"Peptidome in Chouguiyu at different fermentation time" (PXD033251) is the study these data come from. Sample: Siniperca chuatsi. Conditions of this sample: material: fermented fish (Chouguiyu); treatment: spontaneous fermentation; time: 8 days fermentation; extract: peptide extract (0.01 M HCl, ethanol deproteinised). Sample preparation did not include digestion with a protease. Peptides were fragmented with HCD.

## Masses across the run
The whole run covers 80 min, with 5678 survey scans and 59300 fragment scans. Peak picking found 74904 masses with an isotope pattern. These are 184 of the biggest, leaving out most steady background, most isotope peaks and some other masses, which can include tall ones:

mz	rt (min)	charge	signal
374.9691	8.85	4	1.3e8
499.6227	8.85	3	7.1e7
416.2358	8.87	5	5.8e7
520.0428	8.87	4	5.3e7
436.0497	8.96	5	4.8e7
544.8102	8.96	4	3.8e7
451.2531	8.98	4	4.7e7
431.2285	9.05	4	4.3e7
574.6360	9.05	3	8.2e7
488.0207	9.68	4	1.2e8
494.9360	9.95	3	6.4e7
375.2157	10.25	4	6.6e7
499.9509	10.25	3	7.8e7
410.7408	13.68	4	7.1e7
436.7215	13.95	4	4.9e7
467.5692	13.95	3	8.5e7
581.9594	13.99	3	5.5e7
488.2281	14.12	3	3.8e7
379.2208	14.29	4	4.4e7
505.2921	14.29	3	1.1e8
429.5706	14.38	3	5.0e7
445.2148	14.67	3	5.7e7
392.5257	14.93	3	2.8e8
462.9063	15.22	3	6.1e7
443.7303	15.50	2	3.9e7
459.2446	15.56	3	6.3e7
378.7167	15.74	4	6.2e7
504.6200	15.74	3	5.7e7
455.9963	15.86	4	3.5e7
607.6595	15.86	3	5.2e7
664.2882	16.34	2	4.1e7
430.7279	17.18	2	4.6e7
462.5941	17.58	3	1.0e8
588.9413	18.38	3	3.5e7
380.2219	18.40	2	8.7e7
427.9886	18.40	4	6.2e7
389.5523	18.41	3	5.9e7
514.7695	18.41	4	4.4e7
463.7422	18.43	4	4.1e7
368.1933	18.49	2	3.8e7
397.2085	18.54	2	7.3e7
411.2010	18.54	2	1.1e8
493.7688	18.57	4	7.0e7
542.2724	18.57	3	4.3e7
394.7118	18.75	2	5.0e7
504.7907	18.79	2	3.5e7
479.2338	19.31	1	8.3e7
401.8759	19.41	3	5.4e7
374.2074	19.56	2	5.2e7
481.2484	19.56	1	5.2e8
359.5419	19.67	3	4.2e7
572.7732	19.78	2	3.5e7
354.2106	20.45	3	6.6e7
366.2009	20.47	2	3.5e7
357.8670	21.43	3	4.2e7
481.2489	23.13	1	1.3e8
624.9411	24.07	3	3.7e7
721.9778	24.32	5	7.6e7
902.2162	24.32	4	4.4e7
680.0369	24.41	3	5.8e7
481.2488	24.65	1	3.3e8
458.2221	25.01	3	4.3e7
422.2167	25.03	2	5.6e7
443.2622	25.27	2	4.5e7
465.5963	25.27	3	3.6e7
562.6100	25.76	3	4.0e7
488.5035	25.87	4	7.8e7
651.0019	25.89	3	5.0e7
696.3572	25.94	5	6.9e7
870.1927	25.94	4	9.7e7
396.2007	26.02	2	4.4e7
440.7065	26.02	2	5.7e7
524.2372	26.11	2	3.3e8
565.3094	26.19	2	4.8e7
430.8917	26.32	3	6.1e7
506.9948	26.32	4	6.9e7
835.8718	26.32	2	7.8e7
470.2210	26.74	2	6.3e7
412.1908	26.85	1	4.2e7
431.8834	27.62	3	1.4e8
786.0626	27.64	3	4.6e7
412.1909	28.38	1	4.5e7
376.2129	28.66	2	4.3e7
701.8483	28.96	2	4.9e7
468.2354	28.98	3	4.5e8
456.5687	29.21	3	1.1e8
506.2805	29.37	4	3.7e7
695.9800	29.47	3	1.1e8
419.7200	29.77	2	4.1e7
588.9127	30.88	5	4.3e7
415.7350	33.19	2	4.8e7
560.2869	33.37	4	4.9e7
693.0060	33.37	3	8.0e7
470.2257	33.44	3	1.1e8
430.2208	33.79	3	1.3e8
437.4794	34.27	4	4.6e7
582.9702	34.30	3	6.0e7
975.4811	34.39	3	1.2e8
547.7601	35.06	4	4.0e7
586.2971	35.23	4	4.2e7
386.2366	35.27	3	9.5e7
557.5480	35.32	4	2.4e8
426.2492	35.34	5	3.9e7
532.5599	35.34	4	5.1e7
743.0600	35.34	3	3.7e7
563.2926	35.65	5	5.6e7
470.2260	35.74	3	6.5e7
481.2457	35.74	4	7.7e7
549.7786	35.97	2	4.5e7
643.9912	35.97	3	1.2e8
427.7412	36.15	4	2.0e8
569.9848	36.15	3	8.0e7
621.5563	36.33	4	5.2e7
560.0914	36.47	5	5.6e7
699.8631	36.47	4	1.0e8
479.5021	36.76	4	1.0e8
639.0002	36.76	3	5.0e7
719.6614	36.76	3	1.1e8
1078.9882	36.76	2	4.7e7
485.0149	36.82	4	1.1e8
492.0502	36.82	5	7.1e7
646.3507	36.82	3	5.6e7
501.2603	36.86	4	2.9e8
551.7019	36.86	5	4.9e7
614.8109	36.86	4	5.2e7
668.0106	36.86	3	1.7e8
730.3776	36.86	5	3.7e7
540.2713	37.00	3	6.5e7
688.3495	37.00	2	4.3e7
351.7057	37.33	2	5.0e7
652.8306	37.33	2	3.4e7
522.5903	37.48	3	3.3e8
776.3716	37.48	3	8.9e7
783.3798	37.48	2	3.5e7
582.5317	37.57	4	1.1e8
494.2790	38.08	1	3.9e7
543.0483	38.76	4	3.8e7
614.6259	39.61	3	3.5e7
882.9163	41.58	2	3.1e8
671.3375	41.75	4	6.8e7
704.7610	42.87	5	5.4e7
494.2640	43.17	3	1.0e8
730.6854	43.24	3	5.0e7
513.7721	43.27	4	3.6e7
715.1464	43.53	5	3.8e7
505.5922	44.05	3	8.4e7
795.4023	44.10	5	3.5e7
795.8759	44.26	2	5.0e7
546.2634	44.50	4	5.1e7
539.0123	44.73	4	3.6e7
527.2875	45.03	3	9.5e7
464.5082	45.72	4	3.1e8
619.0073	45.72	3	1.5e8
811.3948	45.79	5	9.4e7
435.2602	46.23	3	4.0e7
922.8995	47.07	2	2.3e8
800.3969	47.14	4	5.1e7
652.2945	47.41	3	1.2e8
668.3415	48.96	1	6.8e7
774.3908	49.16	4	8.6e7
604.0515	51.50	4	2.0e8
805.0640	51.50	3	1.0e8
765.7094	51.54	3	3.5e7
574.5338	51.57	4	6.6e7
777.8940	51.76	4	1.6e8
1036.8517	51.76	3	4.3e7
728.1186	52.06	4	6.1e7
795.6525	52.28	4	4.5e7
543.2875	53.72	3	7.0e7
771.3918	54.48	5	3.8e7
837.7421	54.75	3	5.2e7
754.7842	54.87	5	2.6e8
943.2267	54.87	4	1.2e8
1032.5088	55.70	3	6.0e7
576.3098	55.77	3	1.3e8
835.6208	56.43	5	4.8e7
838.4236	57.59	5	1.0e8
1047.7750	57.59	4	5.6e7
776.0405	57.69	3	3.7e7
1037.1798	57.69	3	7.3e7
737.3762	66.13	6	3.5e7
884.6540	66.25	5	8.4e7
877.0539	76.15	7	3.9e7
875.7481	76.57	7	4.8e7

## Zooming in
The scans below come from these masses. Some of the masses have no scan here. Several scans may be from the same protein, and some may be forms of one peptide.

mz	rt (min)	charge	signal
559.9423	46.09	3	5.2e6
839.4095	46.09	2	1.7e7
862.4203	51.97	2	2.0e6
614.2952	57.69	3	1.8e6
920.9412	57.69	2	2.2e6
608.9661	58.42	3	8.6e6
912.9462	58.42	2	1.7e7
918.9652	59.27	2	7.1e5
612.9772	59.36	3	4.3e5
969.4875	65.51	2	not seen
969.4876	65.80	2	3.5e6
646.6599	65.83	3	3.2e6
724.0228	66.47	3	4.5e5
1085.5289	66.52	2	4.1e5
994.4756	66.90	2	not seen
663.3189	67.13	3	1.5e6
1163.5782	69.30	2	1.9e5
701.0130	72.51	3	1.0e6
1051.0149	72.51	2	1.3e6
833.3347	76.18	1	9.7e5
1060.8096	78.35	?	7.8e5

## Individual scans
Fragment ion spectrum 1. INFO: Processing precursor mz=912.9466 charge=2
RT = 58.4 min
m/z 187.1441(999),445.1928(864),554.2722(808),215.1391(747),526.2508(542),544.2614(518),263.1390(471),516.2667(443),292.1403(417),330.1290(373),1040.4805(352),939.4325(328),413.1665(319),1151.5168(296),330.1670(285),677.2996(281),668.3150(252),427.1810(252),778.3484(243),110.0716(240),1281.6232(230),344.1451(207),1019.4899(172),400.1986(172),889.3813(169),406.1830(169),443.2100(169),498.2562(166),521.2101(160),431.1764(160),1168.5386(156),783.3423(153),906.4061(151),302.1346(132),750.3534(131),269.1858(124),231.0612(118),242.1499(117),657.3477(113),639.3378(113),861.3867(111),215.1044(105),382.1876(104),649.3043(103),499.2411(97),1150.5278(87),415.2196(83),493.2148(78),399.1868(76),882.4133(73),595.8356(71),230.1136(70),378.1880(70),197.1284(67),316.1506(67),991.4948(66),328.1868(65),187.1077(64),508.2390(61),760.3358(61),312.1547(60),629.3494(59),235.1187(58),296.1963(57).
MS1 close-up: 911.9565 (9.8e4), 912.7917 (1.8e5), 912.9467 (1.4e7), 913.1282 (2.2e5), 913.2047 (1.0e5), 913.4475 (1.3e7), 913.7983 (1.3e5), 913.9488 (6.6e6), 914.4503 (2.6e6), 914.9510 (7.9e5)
Candidates, best first:
#1 TLDDVIQTGVDNPGHPF: 99%
Marked peaks: immonium H 110.0716, internal DV-CO 187.1077, a2 187.1441, b2-H2O 197.1284, internal DV 215.1044, b2 215.1391, internal QT 230.1136, internal DD 231.0612, internal HP 235.1187, internal IQ 242.1499, y2 263.1390, internal PGH 292.1403, b3-H2O 312.1547, internal DVI 328.1868, internal DDV 330.1290, b3 330.1670, internal LDD 344.1451, y3-H2O 382.1876, y3 400.1986, internal NPGH 406.1830, b4-H2O 427.1810, b4 445.1928, a5 516.2667, b5-H2O 526.2508, b5 544.2614, y5 554.2722, a6 629.3494, b6-H2O 639.3378, b6 657.3477, y6 668.3150, y7 783.3423, y8 882.4133, y9 939.4325, y10 1040.4805, y11-H2O 1150.5278, y11-NH3 1151.5168, y11 1168.5386, y12 1281.6232

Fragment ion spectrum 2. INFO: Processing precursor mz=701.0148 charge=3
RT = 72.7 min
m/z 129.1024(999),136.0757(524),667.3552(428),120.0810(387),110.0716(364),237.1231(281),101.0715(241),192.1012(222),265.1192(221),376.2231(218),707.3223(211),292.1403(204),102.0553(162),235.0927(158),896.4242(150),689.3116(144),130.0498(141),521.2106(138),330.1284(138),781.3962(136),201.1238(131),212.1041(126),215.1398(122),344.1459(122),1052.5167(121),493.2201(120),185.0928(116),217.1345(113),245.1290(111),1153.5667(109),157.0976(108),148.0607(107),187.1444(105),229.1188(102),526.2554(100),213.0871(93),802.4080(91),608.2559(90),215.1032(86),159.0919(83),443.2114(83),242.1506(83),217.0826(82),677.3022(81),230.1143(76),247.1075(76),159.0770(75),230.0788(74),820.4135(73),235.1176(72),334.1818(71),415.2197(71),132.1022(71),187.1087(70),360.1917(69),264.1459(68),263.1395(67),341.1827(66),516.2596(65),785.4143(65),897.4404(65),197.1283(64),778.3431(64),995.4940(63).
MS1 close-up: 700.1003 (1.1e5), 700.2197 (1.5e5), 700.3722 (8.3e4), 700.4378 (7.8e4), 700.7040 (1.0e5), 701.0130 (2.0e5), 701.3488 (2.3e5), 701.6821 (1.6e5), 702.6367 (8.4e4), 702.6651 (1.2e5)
Candidates, best first:
#1 YTLDDVIQTGVDNPGHPFI: 99%
Marked peaks: immonium Q 101.0715, immonium H 110.0716, immonium F 120.0810, internal GV-CO 129.1024, y1 132.1022, immonium Y 136.0757, internal GV 157.0976, internal TG 159.0770, internal DV-CO 187.1087, internal TL-CO 187.1444, internal TL-H2O 197.1283, internal LD-CO 201.1238, internal NP 212.1041, internal DV 215.1032, internal TL 215.1398, internal PF-CO 217.1345, internal LD 229.1188, internal DN 230.0788, internal QT 230.1143, internal HP 235.1176, a2 237.1231, internal IQ 242.1506, internal PF 245.1290, b2-H2O 247.1075, b2 265.1192, internal PGH 292.1403, internal DDV 330.1284, y6++ 334.1818, internal LDD 344.1459, b3-H2O 360.1917, y3 376.2231, internal LDDV 443.2114, b5 608.2559, y6 667.3552, b6-H2O 689.3116, b6 707.3223, y7 781.3962, b7-H2O 802.4080, b7 820.4135, y8 896.4242, y9 995.4940, y10 1052.5167, y11 1153.5667

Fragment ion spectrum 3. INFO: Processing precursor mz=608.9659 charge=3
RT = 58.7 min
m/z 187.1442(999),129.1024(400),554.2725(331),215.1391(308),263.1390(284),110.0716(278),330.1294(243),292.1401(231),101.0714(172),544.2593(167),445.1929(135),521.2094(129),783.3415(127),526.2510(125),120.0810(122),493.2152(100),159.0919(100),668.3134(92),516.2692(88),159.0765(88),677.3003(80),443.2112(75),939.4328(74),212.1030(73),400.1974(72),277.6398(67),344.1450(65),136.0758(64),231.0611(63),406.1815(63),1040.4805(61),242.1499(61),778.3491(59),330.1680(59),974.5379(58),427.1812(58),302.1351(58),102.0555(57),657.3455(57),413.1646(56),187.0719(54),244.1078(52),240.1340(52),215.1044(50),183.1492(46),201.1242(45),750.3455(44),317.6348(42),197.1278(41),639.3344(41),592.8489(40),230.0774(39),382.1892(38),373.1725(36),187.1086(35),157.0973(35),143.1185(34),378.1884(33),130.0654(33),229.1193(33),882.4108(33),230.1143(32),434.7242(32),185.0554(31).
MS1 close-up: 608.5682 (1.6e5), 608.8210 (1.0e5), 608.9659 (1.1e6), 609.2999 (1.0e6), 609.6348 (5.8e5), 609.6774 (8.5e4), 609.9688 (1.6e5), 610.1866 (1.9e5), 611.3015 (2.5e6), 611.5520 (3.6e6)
The same neutral mass as scan 1, at another charge and at about the same time. Recurring here: scan 1's y2, y3, y5, y6, y7, y8, y9 and y10.
Candidates, best first:
#1 TLDDVIQTGVDNPGHPF: 99%
Marked peaks: immonium Q 101.0714, immonium H 110.0716, immonium F 120.0810, internal GV-CO 129.1024, internal GV 157.0973, internal TG 159.0765, internal DV-CO 187.1086, a2 187.1442, b2-H2O 197.1278, internal LD-CO 201.1242, internal NP 212.1030, internal DV 215.1044, b2 215.1391, internal LD 229.1193, internal DN 230.0774, internal QT 230.1143, internal DD 231.0611, internal IQ 242.1499, y2 263.1390, y5++ 277.6398, internal PGH 292.1401, internal DDV 330.1294, b3 330.1680, internal LDD 344.1450, internal TGVD 373.1725, y3-H2O 382.1892, y3 400.1974, internal NPGH 406.1815, b4-H2O 427.1812, internal LDDV 443.2112, b4 445.1929, a5 516.2692, b5-H2O 526.2510, b5 544.2593, y5 554.2725, b6-H2O 639.3344, b6 657.3455, y6 668.3134, y7 783.3415, y8 882.4108, y9 939.4328, y10 1040.4805

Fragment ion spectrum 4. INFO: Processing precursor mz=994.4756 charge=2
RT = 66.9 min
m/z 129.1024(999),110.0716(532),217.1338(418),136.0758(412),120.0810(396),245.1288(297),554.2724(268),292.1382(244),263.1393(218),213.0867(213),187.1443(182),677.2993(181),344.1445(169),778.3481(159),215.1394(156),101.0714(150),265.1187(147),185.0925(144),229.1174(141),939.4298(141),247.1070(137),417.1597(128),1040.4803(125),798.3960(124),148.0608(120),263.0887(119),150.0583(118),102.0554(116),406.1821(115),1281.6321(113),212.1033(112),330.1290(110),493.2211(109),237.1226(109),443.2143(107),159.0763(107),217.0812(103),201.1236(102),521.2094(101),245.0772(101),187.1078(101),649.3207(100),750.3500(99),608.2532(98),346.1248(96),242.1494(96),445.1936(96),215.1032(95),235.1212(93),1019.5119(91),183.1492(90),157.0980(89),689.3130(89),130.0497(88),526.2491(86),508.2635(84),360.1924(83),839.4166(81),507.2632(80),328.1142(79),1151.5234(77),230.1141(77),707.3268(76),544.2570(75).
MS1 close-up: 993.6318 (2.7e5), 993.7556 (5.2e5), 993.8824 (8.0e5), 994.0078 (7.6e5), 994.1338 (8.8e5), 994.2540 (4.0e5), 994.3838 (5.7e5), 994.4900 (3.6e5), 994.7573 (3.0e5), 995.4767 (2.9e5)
Against scan 2, the neutral mass is about 113.09 Da lighter. Recurring here: that scan's b2, b5 and b6. Moved by the same mass: scan 2's y3 to 263.1393 (y2 here), y6 to 554.2724 (y5 here), y10 to 939.4298 (y9 here), y11 to 1040.4803 (y10 here).
Candidates, best first:
#1 YTLDDVIQTGVDNPGHPF: 90%
Marked peaks: immonium Q 101.0714, immonium H 110.0716, immonium F 120.0810, immonium Y 136.0758, a2 237.1226, y2-H2O 245.1288, b2-H2O 247.1070, y2 263.1393, b2 265.1187, internal PGH 292.1382, internal DDV 330.1290, internal LDD 344.1445, b3-H2O 360.1924, internal NPGH 406.1821, internal LDDV 443.2143, internal TLDD 445.1936, y5 554.2724, b5 608.2532, b6-H2O 689.3130, b6 707.3268, y9 939.4298, y10 1040.4803, y11-NH3 1151.5234, y12 1281.6321

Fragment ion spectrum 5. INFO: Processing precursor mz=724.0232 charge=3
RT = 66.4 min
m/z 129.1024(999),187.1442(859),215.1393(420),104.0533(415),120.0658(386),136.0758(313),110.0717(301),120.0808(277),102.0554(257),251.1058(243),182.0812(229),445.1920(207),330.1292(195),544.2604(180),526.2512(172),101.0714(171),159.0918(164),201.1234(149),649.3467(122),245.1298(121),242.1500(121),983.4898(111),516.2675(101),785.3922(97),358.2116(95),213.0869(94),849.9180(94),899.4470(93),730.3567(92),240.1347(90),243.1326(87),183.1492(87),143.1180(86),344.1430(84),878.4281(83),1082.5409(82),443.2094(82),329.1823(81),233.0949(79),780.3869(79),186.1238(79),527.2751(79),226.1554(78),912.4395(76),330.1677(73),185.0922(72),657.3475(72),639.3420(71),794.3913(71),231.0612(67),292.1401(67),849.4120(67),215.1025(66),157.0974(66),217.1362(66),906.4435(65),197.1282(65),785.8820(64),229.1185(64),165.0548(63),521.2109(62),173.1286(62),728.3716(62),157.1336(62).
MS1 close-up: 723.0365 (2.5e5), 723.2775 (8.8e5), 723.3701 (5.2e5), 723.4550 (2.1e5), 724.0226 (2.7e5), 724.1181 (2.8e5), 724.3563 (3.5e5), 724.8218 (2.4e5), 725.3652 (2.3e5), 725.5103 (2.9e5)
Compared with scan 1, this peptide measures about 345.17 Da heavier. The peaks in common include that scan's b2, b3, b4, b5 and b6. Moved by the same mass: scan 1's y5 to 899.4470 (y8 here).
Candidates, best first:
#1 TLDDVIQTGVDNPGHPFIMT: 90%
Marked peaks: immonium Q 101.0714, y1-H2O 102.0554, immonium M 104.0533, immonium H 110.0717, y1 120.0658, immonium F 120.0808, internal GV-CO 129.1024, internal GV 157.0974, a2 187.1442, b2-H2O 197.1282, internal LD-CO 201.1234, internal DV 215.1025, b2 215.1393, internal LD 229.1185, internal DD 231.0612, y2-H2O 233.0949, internal IQ 242.1500, internal PF 245.1298, y2 251.1058, internal PGH 292.1401, internal DDV 330.1292, b3 330.1677, internal LDD 344.1430, internal PFI 358.2116, b4 445.1920, a5 516.2675, b5-H2O 526.2512, b5 544.2604, b6-H2O 639.3420, internal PGHPFI 649.3467, b6 657.3475, y8 899.4470, y17-NH3++ 912.4395

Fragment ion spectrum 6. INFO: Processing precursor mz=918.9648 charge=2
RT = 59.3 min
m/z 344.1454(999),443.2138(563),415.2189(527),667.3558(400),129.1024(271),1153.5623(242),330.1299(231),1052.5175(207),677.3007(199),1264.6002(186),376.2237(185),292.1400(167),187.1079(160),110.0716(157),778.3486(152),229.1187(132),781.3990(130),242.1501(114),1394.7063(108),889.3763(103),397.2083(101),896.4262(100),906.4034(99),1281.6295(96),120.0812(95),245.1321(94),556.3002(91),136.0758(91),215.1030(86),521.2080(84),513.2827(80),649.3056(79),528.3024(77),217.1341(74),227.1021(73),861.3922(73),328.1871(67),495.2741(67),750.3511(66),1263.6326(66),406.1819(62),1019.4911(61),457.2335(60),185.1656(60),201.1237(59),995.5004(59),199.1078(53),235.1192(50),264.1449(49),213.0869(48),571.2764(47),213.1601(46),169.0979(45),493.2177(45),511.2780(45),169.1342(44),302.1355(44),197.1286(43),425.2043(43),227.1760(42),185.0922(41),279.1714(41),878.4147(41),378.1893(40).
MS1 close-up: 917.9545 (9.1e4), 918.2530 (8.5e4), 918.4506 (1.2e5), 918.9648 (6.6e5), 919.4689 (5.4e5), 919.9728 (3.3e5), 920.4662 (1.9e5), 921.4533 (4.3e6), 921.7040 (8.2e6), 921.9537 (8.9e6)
Against scan 2, the neutral mass is about 264.11 Da lighter. Shared peaks include scan 2's y3, y6, y7, y8, y9, y10 and y11. Shifted by that mass: that scan's b5 to 344.1454 (b3 here), b6 to 443.2138 (b4 here), b7 to 556.3002 (b5 here).
Candidates, best first:
#1 LDDVIQTGVDNPGHPFI: 99%
Marked peaks: immonium H 110.0716, immonium F 120.0812, internal VI-CO 185.1656, internal DV-CO 187.1079, a2 201.1237, internal VI 213.1601, internal DV 215.1030, b2 229.1187, internal HP 235.1192, internal IQ 242.1501, y2 279.1714, internal PGH 292.1400, internal DVI 328.1871, internal DDV 330.1299, b3 344.1454, y3 376.2237, internal NPGH 406.1819, a4 415.2189, b4-H2O 425.2043, b4 443.2138, y4-H2O 495.2741, y4 513.2827, a5 528.3024, b5 556.3002, y6 667.3558, y7 781.3990, y8-H2O 878.4147, y8 896.4262, y9 995.5004, y10 1052.5175, y11 1153.5623, y12-NH3 1264.6002, y12 1281.6295, y13 1394.7063

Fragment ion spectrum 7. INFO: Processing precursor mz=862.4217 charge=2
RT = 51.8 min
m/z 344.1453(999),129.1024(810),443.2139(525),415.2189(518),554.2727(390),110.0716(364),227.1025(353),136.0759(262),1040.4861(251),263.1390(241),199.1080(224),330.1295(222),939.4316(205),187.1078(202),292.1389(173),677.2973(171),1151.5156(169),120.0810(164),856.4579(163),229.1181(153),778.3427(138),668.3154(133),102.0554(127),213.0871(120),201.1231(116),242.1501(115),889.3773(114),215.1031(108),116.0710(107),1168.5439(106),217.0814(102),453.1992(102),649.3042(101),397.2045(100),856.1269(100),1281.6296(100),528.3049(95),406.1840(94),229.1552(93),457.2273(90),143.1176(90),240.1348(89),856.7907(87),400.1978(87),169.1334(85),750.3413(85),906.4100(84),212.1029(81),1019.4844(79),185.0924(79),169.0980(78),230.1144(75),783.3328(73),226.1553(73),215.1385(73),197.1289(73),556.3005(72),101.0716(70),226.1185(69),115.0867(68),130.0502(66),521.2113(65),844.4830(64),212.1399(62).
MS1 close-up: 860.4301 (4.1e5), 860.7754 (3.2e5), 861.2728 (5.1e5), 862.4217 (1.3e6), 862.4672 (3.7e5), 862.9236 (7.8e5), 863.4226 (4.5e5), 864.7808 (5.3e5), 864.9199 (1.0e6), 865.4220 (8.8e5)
Against scan 3, the neutral mass is about 101.05 Da lighter. The peaks in common include scan 3's y2, y3, y5, y6, y9 and y10. Shifted by that mass: scan 3's b3 to 229.1181 (b2 here), b4 to 344.1453 (b3 here), b5 to 443.2139 (b4 here), b6 to 556.3005 (b5 here).
Candidates, best first:
#1 LDDVIQTGVDNPGHPF: 99%
Marked peaks: immonium Q 101.0716, immonium H 110.0716, immonium F 120.0810, internal DV-CO 187.1078, a2 201.1231, internal NP 212.1029, internal DV 215.1031, b2 229.1181, internal QT 230.1144, internal IQ 242.1501, y2 263.1390, internal PGH 292.1389, internal DDV 330.1295, b3 344.1453, y3 400.1978, internal NPGH 406.1840, a4 415.2189, b4 443.2139, a5 528.3049, y5 554.2727, b5 556.3005, y6 668.3154, y9 939.4316, y10 1040.4861, y11-NH3 1151.5156, y11 1168.5439, y12 1281.6296

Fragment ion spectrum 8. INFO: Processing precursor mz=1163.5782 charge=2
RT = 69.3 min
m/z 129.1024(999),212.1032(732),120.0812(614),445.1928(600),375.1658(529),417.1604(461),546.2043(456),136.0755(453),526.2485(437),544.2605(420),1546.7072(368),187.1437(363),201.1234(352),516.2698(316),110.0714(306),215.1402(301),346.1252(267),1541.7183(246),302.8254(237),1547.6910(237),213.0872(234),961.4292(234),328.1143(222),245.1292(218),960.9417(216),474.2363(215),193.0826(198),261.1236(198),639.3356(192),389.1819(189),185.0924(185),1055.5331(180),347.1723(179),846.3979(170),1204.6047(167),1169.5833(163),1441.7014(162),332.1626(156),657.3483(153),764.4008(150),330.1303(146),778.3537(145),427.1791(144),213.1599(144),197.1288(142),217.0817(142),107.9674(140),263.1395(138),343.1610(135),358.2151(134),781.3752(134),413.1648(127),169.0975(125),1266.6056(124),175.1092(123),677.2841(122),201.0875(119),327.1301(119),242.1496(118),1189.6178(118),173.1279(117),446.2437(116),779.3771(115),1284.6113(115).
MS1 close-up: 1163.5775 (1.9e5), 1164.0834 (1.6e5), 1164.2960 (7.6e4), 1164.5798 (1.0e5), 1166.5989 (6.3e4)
Against scan 5, this peptide measures about 156.09 Da heavier. Recurring here: scan 5's b2, b4, b5 and b6. Moved by the same mass: scan 5's y8 to 1055.5331 (y10 here).
Candidates, best first:
#1 TLDDVIQTGVDNPGHPFIMTVG: 90%
Marked peaks: immonium H 110.0714, immonium F 120.0812, y2 175.1092, a2 187.1437, b2-H2O 197.1288, b2 215.1402, internal DNP 327.1301, internal DDV 330.1303, internal MTV 332.1626, internal PFI 358.2151, y4-H2O 389.1819, b4-H2O 427.1791, b4 445.1928, a5 516.2698, b5-H2O 526.2485, b5 544.2605, b6-H2O 639.3356, b6 657.3483, y7 764.4008, y10 1055.5331, y11 1169.5833, y12-H2O 1266.6056, y12 1284.6113, y15 1541.7183

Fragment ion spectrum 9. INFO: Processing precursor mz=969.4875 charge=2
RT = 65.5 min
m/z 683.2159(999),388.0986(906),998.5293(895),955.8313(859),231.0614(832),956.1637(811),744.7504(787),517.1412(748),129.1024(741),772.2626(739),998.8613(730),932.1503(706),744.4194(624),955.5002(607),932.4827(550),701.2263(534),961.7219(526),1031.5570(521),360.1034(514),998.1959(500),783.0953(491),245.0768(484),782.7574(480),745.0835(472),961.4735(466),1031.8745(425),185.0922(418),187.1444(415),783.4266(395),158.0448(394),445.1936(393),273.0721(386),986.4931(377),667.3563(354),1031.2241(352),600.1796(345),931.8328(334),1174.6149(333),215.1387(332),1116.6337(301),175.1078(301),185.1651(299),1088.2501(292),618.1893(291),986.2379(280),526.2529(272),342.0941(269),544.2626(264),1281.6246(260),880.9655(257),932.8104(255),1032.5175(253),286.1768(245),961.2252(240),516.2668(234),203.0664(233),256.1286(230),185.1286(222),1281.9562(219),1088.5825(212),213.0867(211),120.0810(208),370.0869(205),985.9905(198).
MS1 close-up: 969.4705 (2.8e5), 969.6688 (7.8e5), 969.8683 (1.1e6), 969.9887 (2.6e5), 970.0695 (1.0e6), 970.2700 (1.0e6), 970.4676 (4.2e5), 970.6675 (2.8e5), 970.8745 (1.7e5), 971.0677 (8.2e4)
Against scan 6, the neutral mass is about 101.05 Da heavier. Shared peaks include that scan's y6 and y12. Moved by the same mass: that scan's b3 to 445.1936 (b4 here), b4 to 544.2626 (b5 here).
Candidates, best first:
#1 TLDDVIQTGVDNPGHPFI: 90%
Marked peaks: immonium F 120.0810, a2 187.1444, b2 215.1387, b4 445.1936, a5 516.2668, b5-H2O 526.2529, b5 544.2626, y6 667.3563, y12 1281.6246

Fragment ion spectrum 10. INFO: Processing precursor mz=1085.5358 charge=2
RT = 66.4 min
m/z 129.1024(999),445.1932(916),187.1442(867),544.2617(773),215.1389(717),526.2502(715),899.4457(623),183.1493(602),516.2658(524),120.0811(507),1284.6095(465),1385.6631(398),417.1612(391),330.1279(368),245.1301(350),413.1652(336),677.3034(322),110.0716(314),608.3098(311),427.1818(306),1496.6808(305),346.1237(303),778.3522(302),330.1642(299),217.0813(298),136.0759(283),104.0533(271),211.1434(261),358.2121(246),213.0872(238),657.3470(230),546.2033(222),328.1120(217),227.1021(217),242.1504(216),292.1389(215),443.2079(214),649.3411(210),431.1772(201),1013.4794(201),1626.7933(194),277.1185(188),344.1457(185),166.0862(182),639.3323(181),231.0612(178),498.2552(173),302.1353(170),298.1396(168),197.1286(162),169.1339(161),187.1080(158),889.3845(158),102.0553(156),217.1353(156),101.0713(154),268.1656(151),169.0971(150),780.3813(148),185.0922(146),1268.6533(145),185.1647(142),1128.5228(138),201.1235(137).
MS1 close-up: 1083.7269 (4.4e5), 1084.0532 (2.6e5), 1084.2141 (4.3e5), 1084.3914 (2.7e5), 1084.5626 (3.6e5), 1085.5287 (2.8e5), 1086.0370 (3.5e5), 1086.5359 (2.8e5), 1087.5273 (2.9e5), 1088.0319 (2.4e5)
Same neutral mass as scan 5, in a different charge state and at about the same time. The peaks in common include scan 5's b2, b3, b4, b5, b6 and y8.
Candidates, best first:
#1 TLDDVIQTGVDNPGHPFIMT: 99%
Marked peaks: immonium Q 101.0713, y1-H2O 102.0553, immonium M 104.0533, immonium H 110.0716, immonium F 120.0811, a2 187.1442, b2-H2O 197.1286, b2 215.1389, internal PF-CO 217.1353, internal DD 231.0612, internal IQ 242.1504, internal PF 245.1301, internal PGH 292.1389, internal DDV 330.1279, b3 330.1642, internal LDD 344.1457, internal PFI 358.2121, b4-H2O 427.1818, b4 445.1932, a5 516.2658, b5-H2O 526.2502, b5 544.2617, y5 608.3098, b6-H2O 639.3323, b6 657.3470, y8 899.4457, y9 1013.4794, y10 1128.5228, y12 1284.6095, y13 1385.6631, y14-NH3 1496.6808, y15 1626.7933

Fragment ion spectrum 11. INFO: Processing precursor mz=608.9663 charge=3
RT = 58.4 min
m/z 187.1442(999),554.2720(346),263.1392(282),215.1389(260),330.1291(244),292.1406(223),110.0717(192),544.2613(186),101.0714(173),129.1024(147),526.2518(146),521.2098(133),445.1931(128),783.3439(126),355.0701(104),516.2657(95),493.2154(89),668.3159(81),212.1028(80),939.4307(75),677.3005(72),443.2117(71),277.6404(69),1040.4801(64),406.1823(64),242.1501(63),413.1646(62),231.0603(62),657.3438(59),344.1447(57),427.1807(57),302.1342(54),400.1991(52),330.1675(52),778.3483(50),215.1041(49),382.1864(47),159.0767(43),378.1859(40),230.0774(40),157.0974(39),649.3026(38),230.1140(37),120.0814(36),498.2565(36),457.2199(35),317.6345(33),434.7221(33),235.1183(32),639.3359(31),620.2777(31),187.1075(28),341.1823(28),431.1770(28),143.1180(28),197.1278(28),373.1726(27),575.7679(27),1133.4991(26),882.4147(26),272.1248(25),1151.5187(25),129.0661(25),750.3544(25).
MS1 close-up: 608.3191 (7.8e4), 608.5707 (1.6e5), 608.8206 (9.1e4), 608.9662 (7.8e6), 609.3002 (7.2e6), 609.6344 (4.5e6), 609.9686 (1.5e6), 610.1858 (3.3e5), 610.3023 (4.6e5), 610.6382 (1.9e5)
Same precursor as scan 3 and at about the same time. The peaks in common include scan 3's y3, y5, y5++, y6, y7, y8, y9 and y10.
Candidates, best first:
#1 TLDDVIQTGVDNPGHPF: 99%
Marked peaks: immonium Q 101.0714, immonium H 110.0717, immonium F 120.0814, internal GV-CO 129.1024, internal GV 157.0974, internal TG 159.0767, internal DV-CO 187.1075, a2 187.1442, b2-H2O 197.1278, internal NP 212.1028, internal DV 215.1041, b2 215.1389, internal DN 230.0774, internal QT 230.1140, internal DD 231.0603, internal HP 235.1183, internal IQ 242.1501, y2 263.1392, internal GVD 272.1248, y5++ 277.6404, internal PGH 292.1406, internal DDV 330.1291, b3 330.1675, internal LDD 344.1447, internal TGVD 373.1726, y3-H2O 382.1864, y3 400.1991, internal NPGH 406.1823, b4-H2O 427.1807, internal LDDV 443.2117, b4 445.1931, y4 457.2199, a5 516.2657, b5-H2O 526.2518, b5 544.2613, y5 554.2720, y11-H2O++ 575.7679, b6-H2O 639.3359, b6 657.3438, y6 668.3159, y7 783.3439, y8 882.4147, y9 939.4307, y10 1040.4801, y11-NH3 1151.5187

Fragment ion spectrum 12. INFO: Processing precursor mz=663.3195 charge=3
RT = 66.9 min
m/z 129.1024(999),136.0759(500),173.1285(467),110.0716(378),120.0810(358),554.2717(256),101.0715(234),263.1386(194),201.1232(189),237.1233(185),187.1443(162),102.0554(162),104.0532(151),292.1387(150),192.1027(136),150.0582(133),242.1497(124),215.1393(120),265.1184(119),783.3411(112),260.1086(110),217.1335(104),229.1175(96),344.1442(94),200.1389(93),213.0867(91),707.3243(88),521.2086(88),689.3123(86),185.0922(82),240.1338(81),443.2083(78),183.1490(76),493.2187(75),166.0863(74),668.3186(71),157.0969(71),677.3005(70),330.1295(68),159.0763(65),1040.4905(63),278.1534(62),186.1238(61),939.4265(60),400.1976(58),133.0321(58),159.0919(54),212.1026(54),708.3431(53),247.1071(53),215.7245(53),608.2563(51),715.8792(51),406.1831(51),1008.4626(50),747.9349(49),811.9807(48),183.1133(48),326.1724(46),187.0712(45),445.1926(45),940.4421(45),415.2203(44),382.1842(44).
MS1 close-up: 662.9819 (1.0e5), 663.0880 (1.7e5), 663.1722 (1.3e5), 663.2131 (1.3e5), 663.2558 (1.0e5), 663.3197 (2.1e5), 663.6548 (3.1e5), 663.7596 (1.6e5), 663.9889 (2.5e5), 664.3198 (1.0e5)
The same neutral mass as scan 4, in a different charge state and at about the same time. Shared peaks include that scan's b2, b5, b6, y2, y5 and y9.
Candidates, best first:
#1 YTLDDVIQTGVDNPGHPF: 99%
Marked peaks: immonium Q 101.0715, immonium H 110.0716, immonium F 120.0810, immonium Y 136.0759, y1 166.0863, a2 237.1233, b2-H2O 247.1071, y2 263.1386, b2 265.1184, internal PGH 292.1387, internal DDV 330.1295, internal LDD 344.1442, y3-H2O 382.1842, y3 400.1976, internal NPGH 406.1831, internal TLDD 445.1926, y5 554.2717, b5 608.2563, y6 668.3186, b6-H2O 689.3123, b6 707.3243, y7 783.3411, y9 939.4265

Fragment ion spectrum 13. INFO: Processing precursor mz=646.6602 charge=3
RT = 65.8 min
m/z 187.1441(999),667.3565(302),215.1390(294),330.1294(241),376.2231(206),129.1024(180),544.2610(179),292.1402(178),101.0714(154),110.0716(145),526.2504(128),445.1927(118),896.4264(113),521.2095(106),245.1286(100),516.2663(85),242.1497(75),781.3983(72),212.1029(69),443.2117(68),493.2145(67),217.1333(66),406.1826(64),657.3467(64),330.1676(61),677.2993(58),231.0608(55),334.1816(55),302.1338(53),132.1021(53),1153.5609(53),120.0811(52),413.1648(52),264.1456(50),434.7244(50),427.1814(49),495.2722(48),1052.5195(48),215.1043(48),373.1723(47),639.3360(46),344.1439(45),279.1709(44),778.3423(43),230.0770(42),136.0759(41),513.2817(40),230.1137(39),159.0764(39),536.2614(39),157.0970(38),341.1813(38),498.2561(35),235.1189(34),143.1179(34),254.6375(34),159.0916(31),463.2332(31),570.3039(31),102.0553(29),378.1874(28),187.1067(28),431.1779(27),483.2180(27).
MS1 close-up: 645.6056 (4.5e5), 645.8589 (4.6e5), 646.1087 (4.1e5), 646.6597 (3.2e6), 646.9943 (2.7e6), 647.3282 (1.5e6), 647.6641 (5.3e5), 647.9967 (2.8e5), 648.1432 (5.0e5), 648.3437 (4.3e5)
The same neutral mass as scan 9, at another charge and at about the same time. The peaks in common include scan 9's b2, b4, b5 and y6.
Candidates, best first:
#1 TLDDVIQTGVDNPGHPFI: 99%
Marked peaks: immonium Q 101.0714, immonium H 110.0716, immonium F 120.0811, internal GV-CO 129.1024, y1 132.1021, internal GV 157.0970, internal TG 159.0764, internal DV-CO 187.1067, a2 187.1441, internal NP 212.1029, internal DV 215.1043, b2 215.1390, internal PF-CO 217.1333, internal DN 230.0770, internal QT 230.1137, internal DD 231.0608, internal HP 235.1189, internal IQ 242.1497, internal PF 245.1286, y2 279.1709, internal PGH 292.1402, internal DDV 330.1294, b3 330.1676, y6++ 334.1816, internal LDD 344.1439, internal TGVD 373.1723, y3 376.2231, internal NPGH 406.1826, b4-H2O 427.1814, internal LDDV 443.2117, b4 445.1927, y4-H2O 495.2722, y9++ 498.2561, y4 513.2817, a5 516.2663, b5-H2O 526.2504, internal PGHPF 536.2614, b5 544.2610, y5 570.3039, b6-H2O 639.3360, b6 657.3467, y6 667.3565, y7 781.3983, y8 896.4264, y10 1052.5195, y11 1153.5609

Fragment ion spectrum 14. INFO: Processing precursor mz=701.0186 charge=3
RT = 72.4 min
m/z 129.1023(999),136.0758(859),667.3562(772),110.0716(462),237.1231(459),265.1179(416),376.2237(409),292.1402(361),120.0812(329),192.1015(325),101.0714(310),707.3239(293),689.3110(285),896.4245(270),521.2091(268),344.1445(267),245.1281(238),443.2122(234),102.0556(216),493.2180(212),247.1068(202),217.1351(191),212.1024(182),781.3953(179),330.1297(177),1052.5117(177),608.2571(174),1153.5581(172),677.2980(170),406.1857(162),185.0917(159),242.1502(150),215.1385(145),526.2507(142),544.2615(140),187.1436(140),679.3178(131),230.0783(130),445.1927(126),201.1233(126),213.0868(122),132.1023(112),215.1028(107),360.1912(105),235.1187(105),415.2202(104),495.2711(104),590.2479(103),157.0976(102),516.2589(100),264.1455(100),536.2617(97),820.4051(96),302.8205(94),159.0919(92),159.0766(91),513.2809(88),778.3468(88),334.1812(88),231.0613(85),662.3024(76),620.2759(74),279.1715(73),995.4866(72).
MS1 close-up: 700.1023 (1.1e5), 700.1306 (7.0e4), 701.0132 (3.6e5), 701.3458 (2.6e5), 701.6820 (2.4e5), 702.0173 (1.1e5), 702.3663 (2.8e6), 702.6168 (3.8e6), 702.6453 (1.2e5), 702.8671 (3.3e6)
Same precursor as scan 2 and at about the same time. Recurring here: scan 2's y3, y6, y6++, y7, y8, y9, y10 and y11.
Candidates, best first:
#1 YTLDDVIQTGVDNPGHPFI: 90%
Marked peaks: immonium Q 101.0714, immonium H 110.0716, immonium F 120.0812, internal GV-CO 129.1023, y1 132.1023, immonium Y 136.0758, internal GV 157.0976, internal TG 159.0766, internal TL-CO 187.1436, internal NP 212.1024, internal DV 215.1028, internal TL 215.1385, internal PF-CO 217.1351, internal DN 230.0783, internal DD 231.0613, internal HP 235.1187, a2 237.1231, internal IQ 242.1502, internal PF 245.1281, b2-H2O 247.1068, b2 265.1179, y2 279.1715, internal PGH 292.1402, internal DDV 330.1297, y6++ 334.1812, internal LDD 344.1445, b3-H2O 360.1912, y3 376.2237, internal NPGH 406.1857, internal LDDV 443.2122, internal TLDD 445.1927, y4-H2O 495.2711, y4 513.2809, internal PGHPF 536.2617, b5-H2O 590.2479, b5 608.2571, y6 667.3562, b6-H2O 689.3110, b6 707.3239, y7 781.3953, b7 820.4051, y8 896.4245, y9 995.4866, y10 1052.5117, y11 1153.5581

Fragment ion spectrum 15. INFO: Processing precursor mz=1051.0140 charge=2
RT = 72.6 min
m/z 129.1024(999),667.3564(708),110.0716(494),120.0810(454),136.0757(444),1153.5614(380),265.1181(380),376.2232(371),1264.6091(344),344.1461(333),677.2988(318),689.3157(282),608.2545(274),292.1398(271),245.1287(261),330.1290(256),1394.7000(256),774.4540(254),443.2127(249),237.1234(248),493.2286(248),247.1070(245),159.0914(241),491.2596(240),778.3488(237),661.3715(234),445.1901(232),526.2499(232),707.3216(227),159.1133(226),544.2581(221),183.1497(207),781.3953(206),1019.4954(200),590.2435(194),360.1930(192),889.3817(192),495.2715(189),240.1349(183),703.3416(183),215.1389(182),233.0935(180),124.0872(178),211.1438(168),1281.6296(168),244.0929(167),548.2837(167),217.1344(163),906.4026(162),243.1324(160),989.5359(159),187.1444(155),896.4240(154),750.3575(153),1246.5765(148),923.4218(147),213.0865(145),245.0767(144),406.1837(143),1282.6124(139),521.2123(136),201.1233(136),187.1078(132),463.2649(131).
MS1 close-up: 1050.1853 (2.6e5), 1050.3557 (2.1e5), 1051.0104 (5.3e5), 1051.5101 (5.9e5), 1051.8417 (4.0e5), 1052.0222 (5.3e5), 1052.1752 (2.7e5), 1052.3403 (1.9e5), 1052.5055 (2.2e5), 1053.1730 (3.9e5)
The same neutral mass as scan 2, in a different charge state and at about the same time. Recurring here: that scan's b2, b5, b6, y3, y6, y7, y8 and y11.
Candidates, best first:
#1 YTLDDVIQTGVDNPGHPFI: 99%
Marked peaks: immonium H 110.0716, immonium F 120.0810, immonium Y 136.0757, internal TL-CO 187.1444, internal TL 215.1389, internal PF-CO 217.1344, a2 237.1234, internal PF 245.1287, b2-H2O 247.1070, b2 265.1181, internal PGH 292.1398, internal DDV 330.1290, internal LDD 344.1461, b3-H2O 360.1930, y3 376.2232, internal NPGH 406.1837, internal LDDV 443.2127, internal TLDD 445.1901, b4 493.2286, y4-H2O 495.2715, b5-H2O 590.2435, b5 608.2545, y6 667.3564, b6-H2O 689.3157, b6 707.3216, y7 781.3953, y8 896.4240, y11 1153.5614, y12-NH3 1264.6091, y12 1281.6296, y13 1394.7000

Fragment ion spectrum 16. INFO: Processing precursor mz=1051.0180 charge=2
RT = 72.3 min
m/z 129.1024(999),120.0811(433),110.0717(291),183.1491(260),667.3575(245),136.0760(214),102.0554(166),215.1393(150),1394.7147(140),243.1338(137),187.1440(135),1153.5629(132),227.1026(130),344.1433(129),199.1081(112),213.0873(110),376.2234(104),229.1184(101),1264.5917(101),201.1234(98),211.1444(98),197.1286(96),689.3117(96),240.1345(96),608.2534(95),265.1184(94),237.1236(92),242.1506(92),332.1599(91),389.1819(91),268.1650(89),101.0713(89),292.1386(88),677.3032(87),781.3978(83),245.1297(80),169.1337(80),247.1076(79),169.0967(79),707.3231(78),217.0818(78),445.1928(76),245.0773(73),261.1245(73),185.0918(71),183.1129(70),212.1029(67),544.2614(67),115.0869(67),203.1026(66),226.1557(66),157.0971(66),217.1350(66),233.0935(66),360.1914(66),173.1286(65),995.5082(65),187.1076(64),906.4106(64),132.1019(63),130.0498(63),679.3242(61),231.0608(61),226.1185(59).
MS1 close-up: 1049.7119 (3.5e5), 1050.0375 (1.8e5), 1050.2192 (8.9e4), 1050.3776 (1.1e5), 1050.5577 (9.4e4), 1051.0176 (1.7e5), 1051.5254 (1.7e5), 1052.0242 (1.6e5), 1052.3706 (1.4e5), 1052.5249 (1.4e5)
Same neutral mass as scan 2, at another charge and at about the same time. Shared peaks include that scan's b2, b5, b6, y1, y3, y6, y7 and y11.
Candidates, best first:
#1 YTLDDVIQTGVDNPGHPFI: 99%
Marked peaks: immonium Q 101.0713, immonium H 110.0717, immonium F 120.0811, y1 132.1019, immonium Y 136.0760, a2 237.1236, b2-H2O 247.1076, b2 265.1184, internal PGH 292.1386, internal LDD 344.1433, b3-H2O 360.1914, y3 376.2234, internal TLDD 445.1928, b5 608.2534, y6 667.3575, b6-H2O 689.3117, b6 707.3231, y7 781.3978, y11 1153.5629, y12-NH3 1264.5917, y13 1394.7147

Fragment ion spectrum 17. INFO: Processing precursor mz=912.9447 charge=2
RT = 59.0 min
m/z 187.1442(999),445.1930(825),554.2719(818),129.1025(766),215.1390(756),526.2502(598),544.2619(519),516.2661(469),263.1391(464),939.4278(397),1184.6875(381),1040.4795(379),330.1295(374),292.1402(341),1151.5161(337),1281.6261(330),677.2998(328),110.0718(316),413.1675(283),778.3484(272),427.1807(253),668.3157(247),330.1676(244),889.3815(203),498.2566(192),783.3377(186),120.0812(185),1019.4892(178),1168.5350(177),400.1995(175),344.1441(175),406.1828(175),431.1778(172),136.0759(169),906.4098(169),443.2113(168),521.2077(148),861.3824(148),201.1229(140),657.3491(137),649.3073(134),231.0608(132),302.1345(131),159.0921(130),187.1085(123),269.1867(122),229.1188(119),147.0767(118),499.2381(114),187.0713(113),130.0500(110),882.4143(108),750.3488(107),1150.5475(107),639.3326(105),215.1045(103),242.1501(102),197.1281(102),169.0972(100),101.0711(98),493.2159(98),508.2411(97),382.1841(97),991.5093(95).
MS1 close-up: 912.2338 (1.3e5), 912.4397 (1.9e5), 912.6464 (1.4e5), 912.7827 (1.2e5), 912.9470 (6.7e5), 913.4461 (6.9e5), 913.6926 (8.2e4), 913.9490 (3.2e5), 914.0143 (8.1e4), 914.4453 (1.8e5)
Same neutral mass as scan 3, in a different charge state and at about the same time. Recurring here: scan 3's y2, y3, y5, y6, y7, y8, y9 and y10.
Candidates, best first:
#1 TLDDVIQTGVDNPGHPF: 99%
Marked peaks: immonium Q 101.0711, immonium H 110.0718, immonium F 120.0812, internal DV-CO 187.1085, a2 187.1442, b2-H2O 197.1281, internal LD-CO 201.1229, internal DV 215.1045, b2 215.1390, internal LD 229.1188, internal DD 231.0608, internal IQ 242.1501, y2 263.1391, internal PGH 292.1402, internal DDV 330.1295, b3 330.1676, internal LDD 344.1441, y3 400.1995, internal NPGH 406.1828, b4-H2O 427.1807, internal LDDV 443.2113, b4 445.1930, a5 516.2661, b5-H2O 526.2502, b5 544.2619, y5 554.2719, b6-H2O 639.3326, b6 657.3491, y6 668.3157, y7 783.3377, y8 882.4143, y9 939.4278, y10 1040.4795, y11-H2O 1150.5475, y11-NH3 1151.5161, y11 1168.5350, y12 1281.6261

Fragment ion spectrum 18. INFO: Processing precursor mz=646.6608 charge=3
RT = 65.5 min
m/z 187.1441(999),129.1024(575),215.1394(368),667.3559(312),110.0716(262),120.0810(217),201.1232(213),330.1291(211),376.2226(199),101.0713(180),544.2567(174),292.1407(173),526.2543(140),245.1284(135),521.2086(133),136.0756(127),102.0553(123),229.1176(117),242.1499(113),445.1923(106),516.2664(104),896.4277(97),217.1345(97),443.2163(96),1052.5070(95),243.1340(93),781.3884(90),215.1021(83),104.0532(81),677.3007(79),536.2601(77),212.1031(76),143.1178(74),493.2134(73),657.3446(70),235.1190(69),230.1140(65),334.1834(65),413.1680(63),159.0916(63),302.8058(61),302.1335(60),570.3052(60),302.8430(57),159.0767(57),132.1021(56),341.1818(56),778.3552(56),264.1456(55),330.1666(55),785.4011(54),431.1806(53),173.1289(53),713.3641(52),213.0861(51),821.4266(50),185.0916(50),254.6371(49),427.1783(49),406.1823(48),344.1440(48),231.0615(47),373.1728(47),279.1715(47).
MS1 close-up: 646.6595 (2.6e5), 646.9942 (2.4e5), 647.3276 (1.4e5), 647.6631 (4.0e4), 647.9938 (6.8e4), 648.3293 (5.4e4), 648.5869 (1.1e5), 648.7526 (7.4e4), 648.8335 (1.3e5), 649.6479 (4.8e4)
Same neutral mass as scan 9, in a different charge state and at about the same time. The peaks in common include scan 9's b2, b4, b5 and y6.
Candidates, best first:
#1 TLDDVIQTGVDNPGHPFI: 99%
Marked peaks: immonium Q 101.0713, immonium H 110.0716, immonium F 120.0810, y1 132.1021, internal TG 159.0767, a2 187.1441, internal LD-CO 201.1232, internal NP 212.1031, internal DV 215.1021, b2 215.1394, internal PF-CO 217.1345, internal LD 229.1176, internal QT 230.1140, internal DD 231.0615, internal HP 235.1190, internal IQ 242.1499, internal PF 245.1284, y2 279.1715, internal PGH 292.1407, internal DDV 330.1291, b3 330.1666, y6++ 334.1834, internal LDD 344.1440, internal TGVD 373.1728, y3 376.2226, internal NPGH 406.1823, b4-H2O 427.1783, internal LDDV 443.2163, b4 445.1923, a5 516.2664, b5-H2O 526.2543, internal PGHPF 536.2601, b5 544.2567, y5 570.3052, b6 657.3446, y6 667.3559, y7 781.3884, b7 785.4011, y8 896.4277, y10 1052.5070

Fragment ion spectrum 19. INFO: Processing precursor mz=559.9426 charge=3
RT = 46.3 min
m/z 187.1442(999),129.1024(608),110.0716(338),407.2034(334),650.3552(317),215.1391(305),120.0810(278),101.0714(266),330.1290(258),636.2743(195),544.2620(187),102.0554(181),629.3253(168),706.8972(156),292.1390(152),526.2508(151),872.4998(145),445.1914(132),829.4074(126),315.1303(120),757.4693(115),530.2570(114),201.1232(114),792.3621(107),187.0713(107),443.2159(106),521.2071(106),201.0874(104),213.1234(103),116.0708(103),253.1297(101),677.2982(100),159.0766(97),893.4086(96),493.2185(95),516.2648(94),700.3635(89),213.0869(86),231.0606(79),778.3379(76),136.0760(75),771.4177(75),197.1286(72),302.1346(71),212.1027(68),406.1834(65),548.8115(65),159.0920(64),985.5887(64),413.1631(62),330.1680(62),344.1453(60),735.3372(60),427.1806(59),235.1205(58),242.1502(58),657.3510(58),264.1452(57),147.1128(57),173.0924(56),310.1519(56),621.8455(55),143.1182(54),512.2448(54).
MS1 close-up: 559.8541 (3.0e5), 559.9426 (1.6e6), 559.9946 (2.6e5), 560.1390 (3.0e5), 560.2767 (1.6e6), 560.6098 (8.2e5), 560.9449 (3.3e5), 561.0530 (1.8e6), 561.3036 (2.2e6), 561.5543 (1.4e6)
Relative to scan 17, the neutral mass is about 147.07 Da lighter. Recurring here: that scan's b2, b3, b4, b5 and b6. Moved by the same mass: that scan's y2 to 116.0708 (y1 here), y3 to 253.1297 (y2 here), y5 to 407.2034 (y4 here), y7 to 636.2743 (y6 here), y8 to 735.3372 (y7 here).
Candidates, best first:
#1 TLDDVIQTGVDNPGHP: 99%
Marked peaks: immonium Q 101.0714, immonium H 110.0716, y1 116.0708, a2 187.1442, b2-H2O 197.1286, b2 215.1391, y2-H2O 235.1205, y2 253.1297, y3-H2O 292.1390, y3 310.1519, internal DDV 330.1290, b3 330.1680, internal LDD 344.1453, internal NPGH 406.1834, y4 407.2034, b4-H2O 427.1806, internal LDDV 443.2159, b4 445.1914, a5 516.2648, b5-H2O 526.2508, b5 544.2620, y6 636.2743, b6 657.3510, y7 735.3372, y8 792.3621, y9 893.4086

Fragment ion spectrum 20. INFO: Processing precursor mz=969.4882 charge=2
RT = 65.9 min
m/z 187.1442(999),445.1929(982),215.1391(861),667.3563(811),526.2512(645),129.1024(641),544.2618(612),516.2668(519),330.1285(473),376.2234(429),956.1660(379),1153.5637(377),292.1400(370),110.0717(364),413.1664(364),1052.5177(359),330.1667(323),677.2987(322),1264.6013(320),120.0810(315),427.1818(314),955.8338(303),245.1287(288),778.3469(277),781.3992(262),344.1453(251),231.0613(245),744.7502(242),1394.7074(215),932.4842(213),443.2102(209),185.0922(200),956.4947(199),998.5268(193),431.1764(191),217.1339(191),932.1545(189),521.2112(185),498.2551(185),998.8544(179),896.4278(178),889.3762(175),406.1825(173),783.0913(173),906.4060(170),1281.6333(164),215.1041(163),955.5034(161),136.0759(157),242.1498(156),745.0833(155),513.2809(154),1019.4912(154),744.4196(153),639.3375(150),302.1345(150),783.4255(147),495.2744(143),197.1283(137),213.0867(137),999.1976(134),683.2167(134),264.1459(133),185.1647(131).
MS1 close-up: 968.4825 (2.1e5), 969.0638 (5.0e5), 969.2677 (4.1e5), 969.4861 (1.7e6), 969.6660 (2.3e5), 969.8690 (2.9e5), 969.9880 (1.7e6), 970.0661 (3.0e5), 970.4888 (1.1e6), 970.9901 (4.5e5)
The same neutral mass as scan 18, in a different charge state and at about the same time. Recurring here: that scan's b3, b4, b5, y3, y6, y7, y8 and y10.
Candidates, best first:
#1 TLDDVIQTGVDNPGHPFI: 99%
Marked peaks: immonium H 110.0717, immonium F 120.0810, a2 187.1442, b2-H2O 197.1283, internal DV 215.1041, b2 215.1391, internal PF-CO 217.1339, internal DD 231.0613, internal IQ 242.1498, internal PF 245.1287, internal PGH 292.1400, internal DDV 330.1285, b3 330.1667, internal LDD 344.1453, y3 376.2234, internal NPGH 406.1825, b4-H2O 427.1818, b4 445.1929, y4-H2O 495.2744, y9++ 498.2551, y4 513.2809, a5 516.2668, b5-H2O 526.2512, b5 544.2618, b6-H2O 639.3375, y6 667.3563, y7 781.3992, y8 896.4278, y10 1052.5177, y11 1153.5637, y12-NH3 1264.6013, y12 1281.6333, y13 1394.7074

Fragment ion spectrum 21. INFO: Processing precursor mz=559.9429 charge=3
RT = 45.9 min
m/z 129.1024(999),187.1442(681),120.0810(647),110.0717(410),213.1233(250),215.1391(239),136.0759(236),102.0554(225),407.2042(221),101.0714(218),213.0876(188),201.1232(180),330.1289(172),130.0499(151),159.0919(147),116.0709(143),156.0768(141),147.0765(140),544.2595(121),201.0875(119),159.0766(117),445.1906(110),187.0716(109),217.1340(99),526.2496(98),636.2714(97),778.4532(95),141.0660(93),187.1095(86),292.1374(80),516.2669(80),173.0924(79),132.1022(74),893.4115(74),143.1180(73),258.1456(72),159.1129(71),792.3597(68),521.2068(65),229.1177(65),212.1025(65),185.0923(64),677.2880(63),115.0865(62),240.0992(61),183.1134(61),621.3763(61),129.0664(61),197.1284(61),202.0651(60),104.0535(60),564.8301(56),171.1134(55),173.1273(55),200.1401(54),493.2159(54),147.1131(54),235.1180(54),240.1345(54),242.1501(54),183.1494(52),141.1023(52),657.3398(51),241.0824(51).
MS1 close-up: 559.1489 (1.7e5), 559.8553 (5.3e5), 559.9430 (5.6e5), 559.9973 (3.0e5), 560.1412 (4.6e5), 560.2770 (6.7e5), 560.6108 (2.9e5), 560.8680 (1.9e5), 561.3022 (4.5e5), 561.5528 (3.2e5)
The same precursor as scan 19 and at about the same time. The peaks in common include that scan's b4, b5, b6, y1, y4, y6, y8 and y9.
Candidates, best first:
#1 TLDDVIQTGVDNPGHP: 99%
Marked peaks: immonium Q 101.0714, immonium H 110.0717, y1 116.0709, a2 187.1442, b2-H2O 197.1284, b2 215.1391, y2-H2O 235.1180, internal TGV-H2O 240.1345, internal TGV 258.1456, y3-H2O 292.1374, internal DDV 330.1289, y4 407.2042, b4 445.1906, a5 516.2669, b5-H2O 526.2496, b5 544.2595, y6 636.2714, b6 657.3398, y8 792.3597, y9 893.4115

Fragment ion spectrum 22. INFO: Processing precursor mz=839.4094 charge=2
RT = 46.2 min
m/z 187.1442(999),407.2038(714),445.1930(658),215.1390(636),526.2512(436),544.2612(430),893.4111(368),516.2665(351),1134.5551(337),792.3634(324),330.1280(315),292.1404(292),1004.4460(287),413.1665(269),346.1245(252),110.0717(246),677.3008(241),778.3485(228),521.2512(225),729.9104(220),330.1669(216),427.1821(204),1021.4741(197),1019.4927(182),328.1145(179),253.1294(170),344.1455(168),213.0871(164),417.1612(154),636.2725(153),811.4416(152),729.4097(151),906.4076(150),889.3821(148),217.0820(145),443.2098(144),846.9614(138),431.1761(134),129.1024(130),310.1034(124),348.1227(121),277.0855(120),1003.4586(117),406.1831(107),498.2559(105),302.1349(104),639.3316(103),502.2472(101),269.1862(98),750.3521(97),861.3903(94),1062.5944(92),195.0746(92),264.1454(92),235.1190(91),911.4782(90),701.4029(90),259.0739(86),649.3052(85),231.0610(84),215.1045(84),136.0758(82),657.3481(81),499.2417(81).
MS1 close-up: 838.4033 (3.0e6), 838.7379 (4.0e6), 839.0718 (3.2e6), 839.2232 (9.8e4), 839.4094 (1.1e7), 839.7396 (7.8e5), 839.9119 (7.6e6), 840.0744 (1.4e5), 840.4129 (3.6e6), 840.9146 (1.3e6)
Same neutral mass as scan 19, at another charge and at about the same time. Shared peaks include that scan's b4, b5, b6, y2, y4, y6, y8 and y9.
Candidates, best first:
#1 TLDDVIQTGVDNPGHP: 99%
Marked peaks: immonium H 110.0717, a2 187.1442, internal DV 215.1045, b2 215.1390, internal DD 231.0610, y2-H2O 235.1190, y2 253.1294, y3-H2O 292.1404, internal DDV 330.1280, b3 330.1669, internal LDD 344.1455, internal NPGH 406.1831, y4 407.2038, b4-H2O 427.1821, b4 445.1930, a5 516.2665, y5 521.2512, b5-H2O 526.2512, b5 544.2612, y6 636.2725, b6-H2O 639.3316, b6 657.3481, y8 792.3634, y9 893.4111, y10-H2O 1003.4586, y10-NH3 1004.4460, y10 1021.4741, y11 1134.5551

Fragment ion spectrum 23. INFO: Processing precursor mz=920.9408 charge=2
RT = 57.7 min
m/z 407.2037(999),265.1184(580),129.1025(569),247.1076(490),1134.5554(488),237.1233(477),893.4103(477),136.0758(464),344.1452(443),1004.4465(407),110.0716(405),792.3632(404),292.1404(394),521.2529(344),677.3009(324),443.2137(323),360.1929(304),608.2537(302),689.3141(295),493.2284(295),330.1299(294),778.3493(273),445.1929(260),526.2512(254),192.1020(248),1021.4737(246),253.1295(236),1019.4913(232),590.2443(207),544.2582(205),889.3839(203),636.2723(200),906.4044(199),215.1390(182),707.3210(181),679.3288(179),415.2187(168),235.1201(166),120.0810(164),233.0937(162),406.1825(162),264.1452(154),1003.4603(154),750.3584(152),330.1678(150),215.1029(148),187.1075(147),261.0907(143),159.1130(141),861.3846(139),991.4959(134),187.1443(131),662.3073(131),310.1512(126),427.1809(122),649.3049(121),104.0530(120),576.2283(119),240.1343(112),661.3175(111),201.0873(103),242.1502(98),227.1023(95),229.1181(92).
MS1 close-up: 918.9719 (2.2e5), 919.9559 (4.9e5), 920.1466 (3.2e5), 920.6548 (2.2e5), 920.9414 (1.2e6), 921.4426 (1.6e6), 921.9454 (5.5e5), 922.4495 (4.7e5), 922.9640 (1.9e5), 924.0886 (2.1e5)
Compared with scan 4, the neutral mass is about 147.07 Da lighter. The peaks in common include scan 4's b2, b5 and b6. Shifted by that mass: that scan's y5 to 407.2037 (y4 here), y9 to 792.3632 (y8 here), y10 to 893.4103 (y9 here), y12 to 1134.5554 (y11 here).
Candidates, best first:
#1 YTLDDVIQTGVDNPGHP: 99%
Marked peaks: immonium H 110.0716, immonium Y 136.0758, internal DV-CO 187.1075, internal TL-CO 187.1443, internal DV 215.1029, internal TL 215.1390, internal LD 229.1181, y2-H2O 235.1201, a2 237.1233, internal IQ 242.1502, b2-H2O 247.1076, y2 253.1295, b2 265.1184, y3-H2O 292.1404, y3 310.1512, internal DDV 330.1299, internal TLD 330.1678, internal LDD 344.1452, b3-H2O 360.1929, internal NPGH 406.1825, y4 407.2037, internal LDDV 443.2137, internal TLDD 445.1929, b4 493.2284, y5 521.2529, b5-H2O 590.2443, b5 608.2537, y6 636.2723, a6 679.3288, b6-H2O 689.3141, b6 707.3210, y8 792.3632, y9 893.4103, y10-H2O 1003.4603, y10-NH3 1004.4465, y10 1021.4737, y11 1134.5554

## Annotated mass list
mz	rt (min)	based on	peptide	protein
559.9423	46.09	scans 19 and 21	TLDDVIQTGVDNPGHP	creatine kinase (C7ASM1)
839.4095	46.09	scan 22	TLDDVIQTGVDNPGHP	creatine kinase (C7ASM1)
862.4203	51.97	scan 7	LDDVIQTGVDNPGHPF	creatine kinase (C7ASM1)
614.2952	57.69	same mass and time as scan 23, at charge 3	YTLDDVIQTGVDNPGHP	creatine kinase (C7ASM1)
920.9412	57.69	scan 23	YTLDDVIQTGVDNPGHP	creatine kinase (C7ASM1)
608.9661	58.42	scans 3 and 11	TLDDVIQTGVDNPGHPF	creatine kinase (C7ASM1)
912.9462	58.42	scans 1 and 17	TLDDVIQTGVDNPGHPF	creatine kinase (C7ASM1)
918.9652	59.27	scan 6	LDDVIQTGVDNPGHPFI	creatine kinase (C7ASM1)
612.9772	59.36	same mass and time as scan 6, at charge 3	LDDVIQTGVDNPGHPFI	creatine kinase (C7ASM1)
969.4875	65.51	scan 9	TLDDVIQTGVDNPGHPFI	creatine kinase (C7ASM1)
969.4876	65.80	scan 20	TLDDVIQTGVDNPGHPFI	creatine kinase (C7ASM1)
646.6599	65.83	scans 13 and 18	TLDDVIQTGVDNPGHPFI	creatine kinase (C7ASM1)
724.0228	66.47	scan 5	TLDDVIQTGVDNPGHPFIMT	creatine kinase (C7ASM1)
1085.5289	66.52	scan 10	TLDDVIQTGVDNPGHPFIMT	creatine kinase (C7ASM1)
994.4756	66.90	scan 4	YTLDDVIQTGVDNPGHPF	creatine kinase (C7ASM1)
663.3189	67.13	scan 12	YTLDDVIQTGVDNPGHPF	creatine kinase (C7ASM1)
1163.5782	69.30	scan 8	TLDDVIQTGVDNPGHPFIMTVG	creatine kinase (C7ASM1)
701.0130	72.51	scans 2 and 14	YTLDDVIQTGVDNPGHPFI	creatine kinase (C7ASM1)
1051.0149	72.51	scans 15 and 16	YTLDDVIQTGVDNPGHPFI	creatine kinase (C7ASM1)
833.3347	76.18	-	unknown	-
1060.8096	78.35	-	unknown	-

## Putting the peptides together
- Scans 1, 2, 3, 4, 5, 6, 7, 8, 9, 10, 11, 12, 13, 14, 15, 16, 17, 18, 19, 20, 21, 22 and 23: 10 peptides of creatine kinase (C7ASM1, Siniperca chuatsi). These scans cover residues 51-73 of its 381 residues.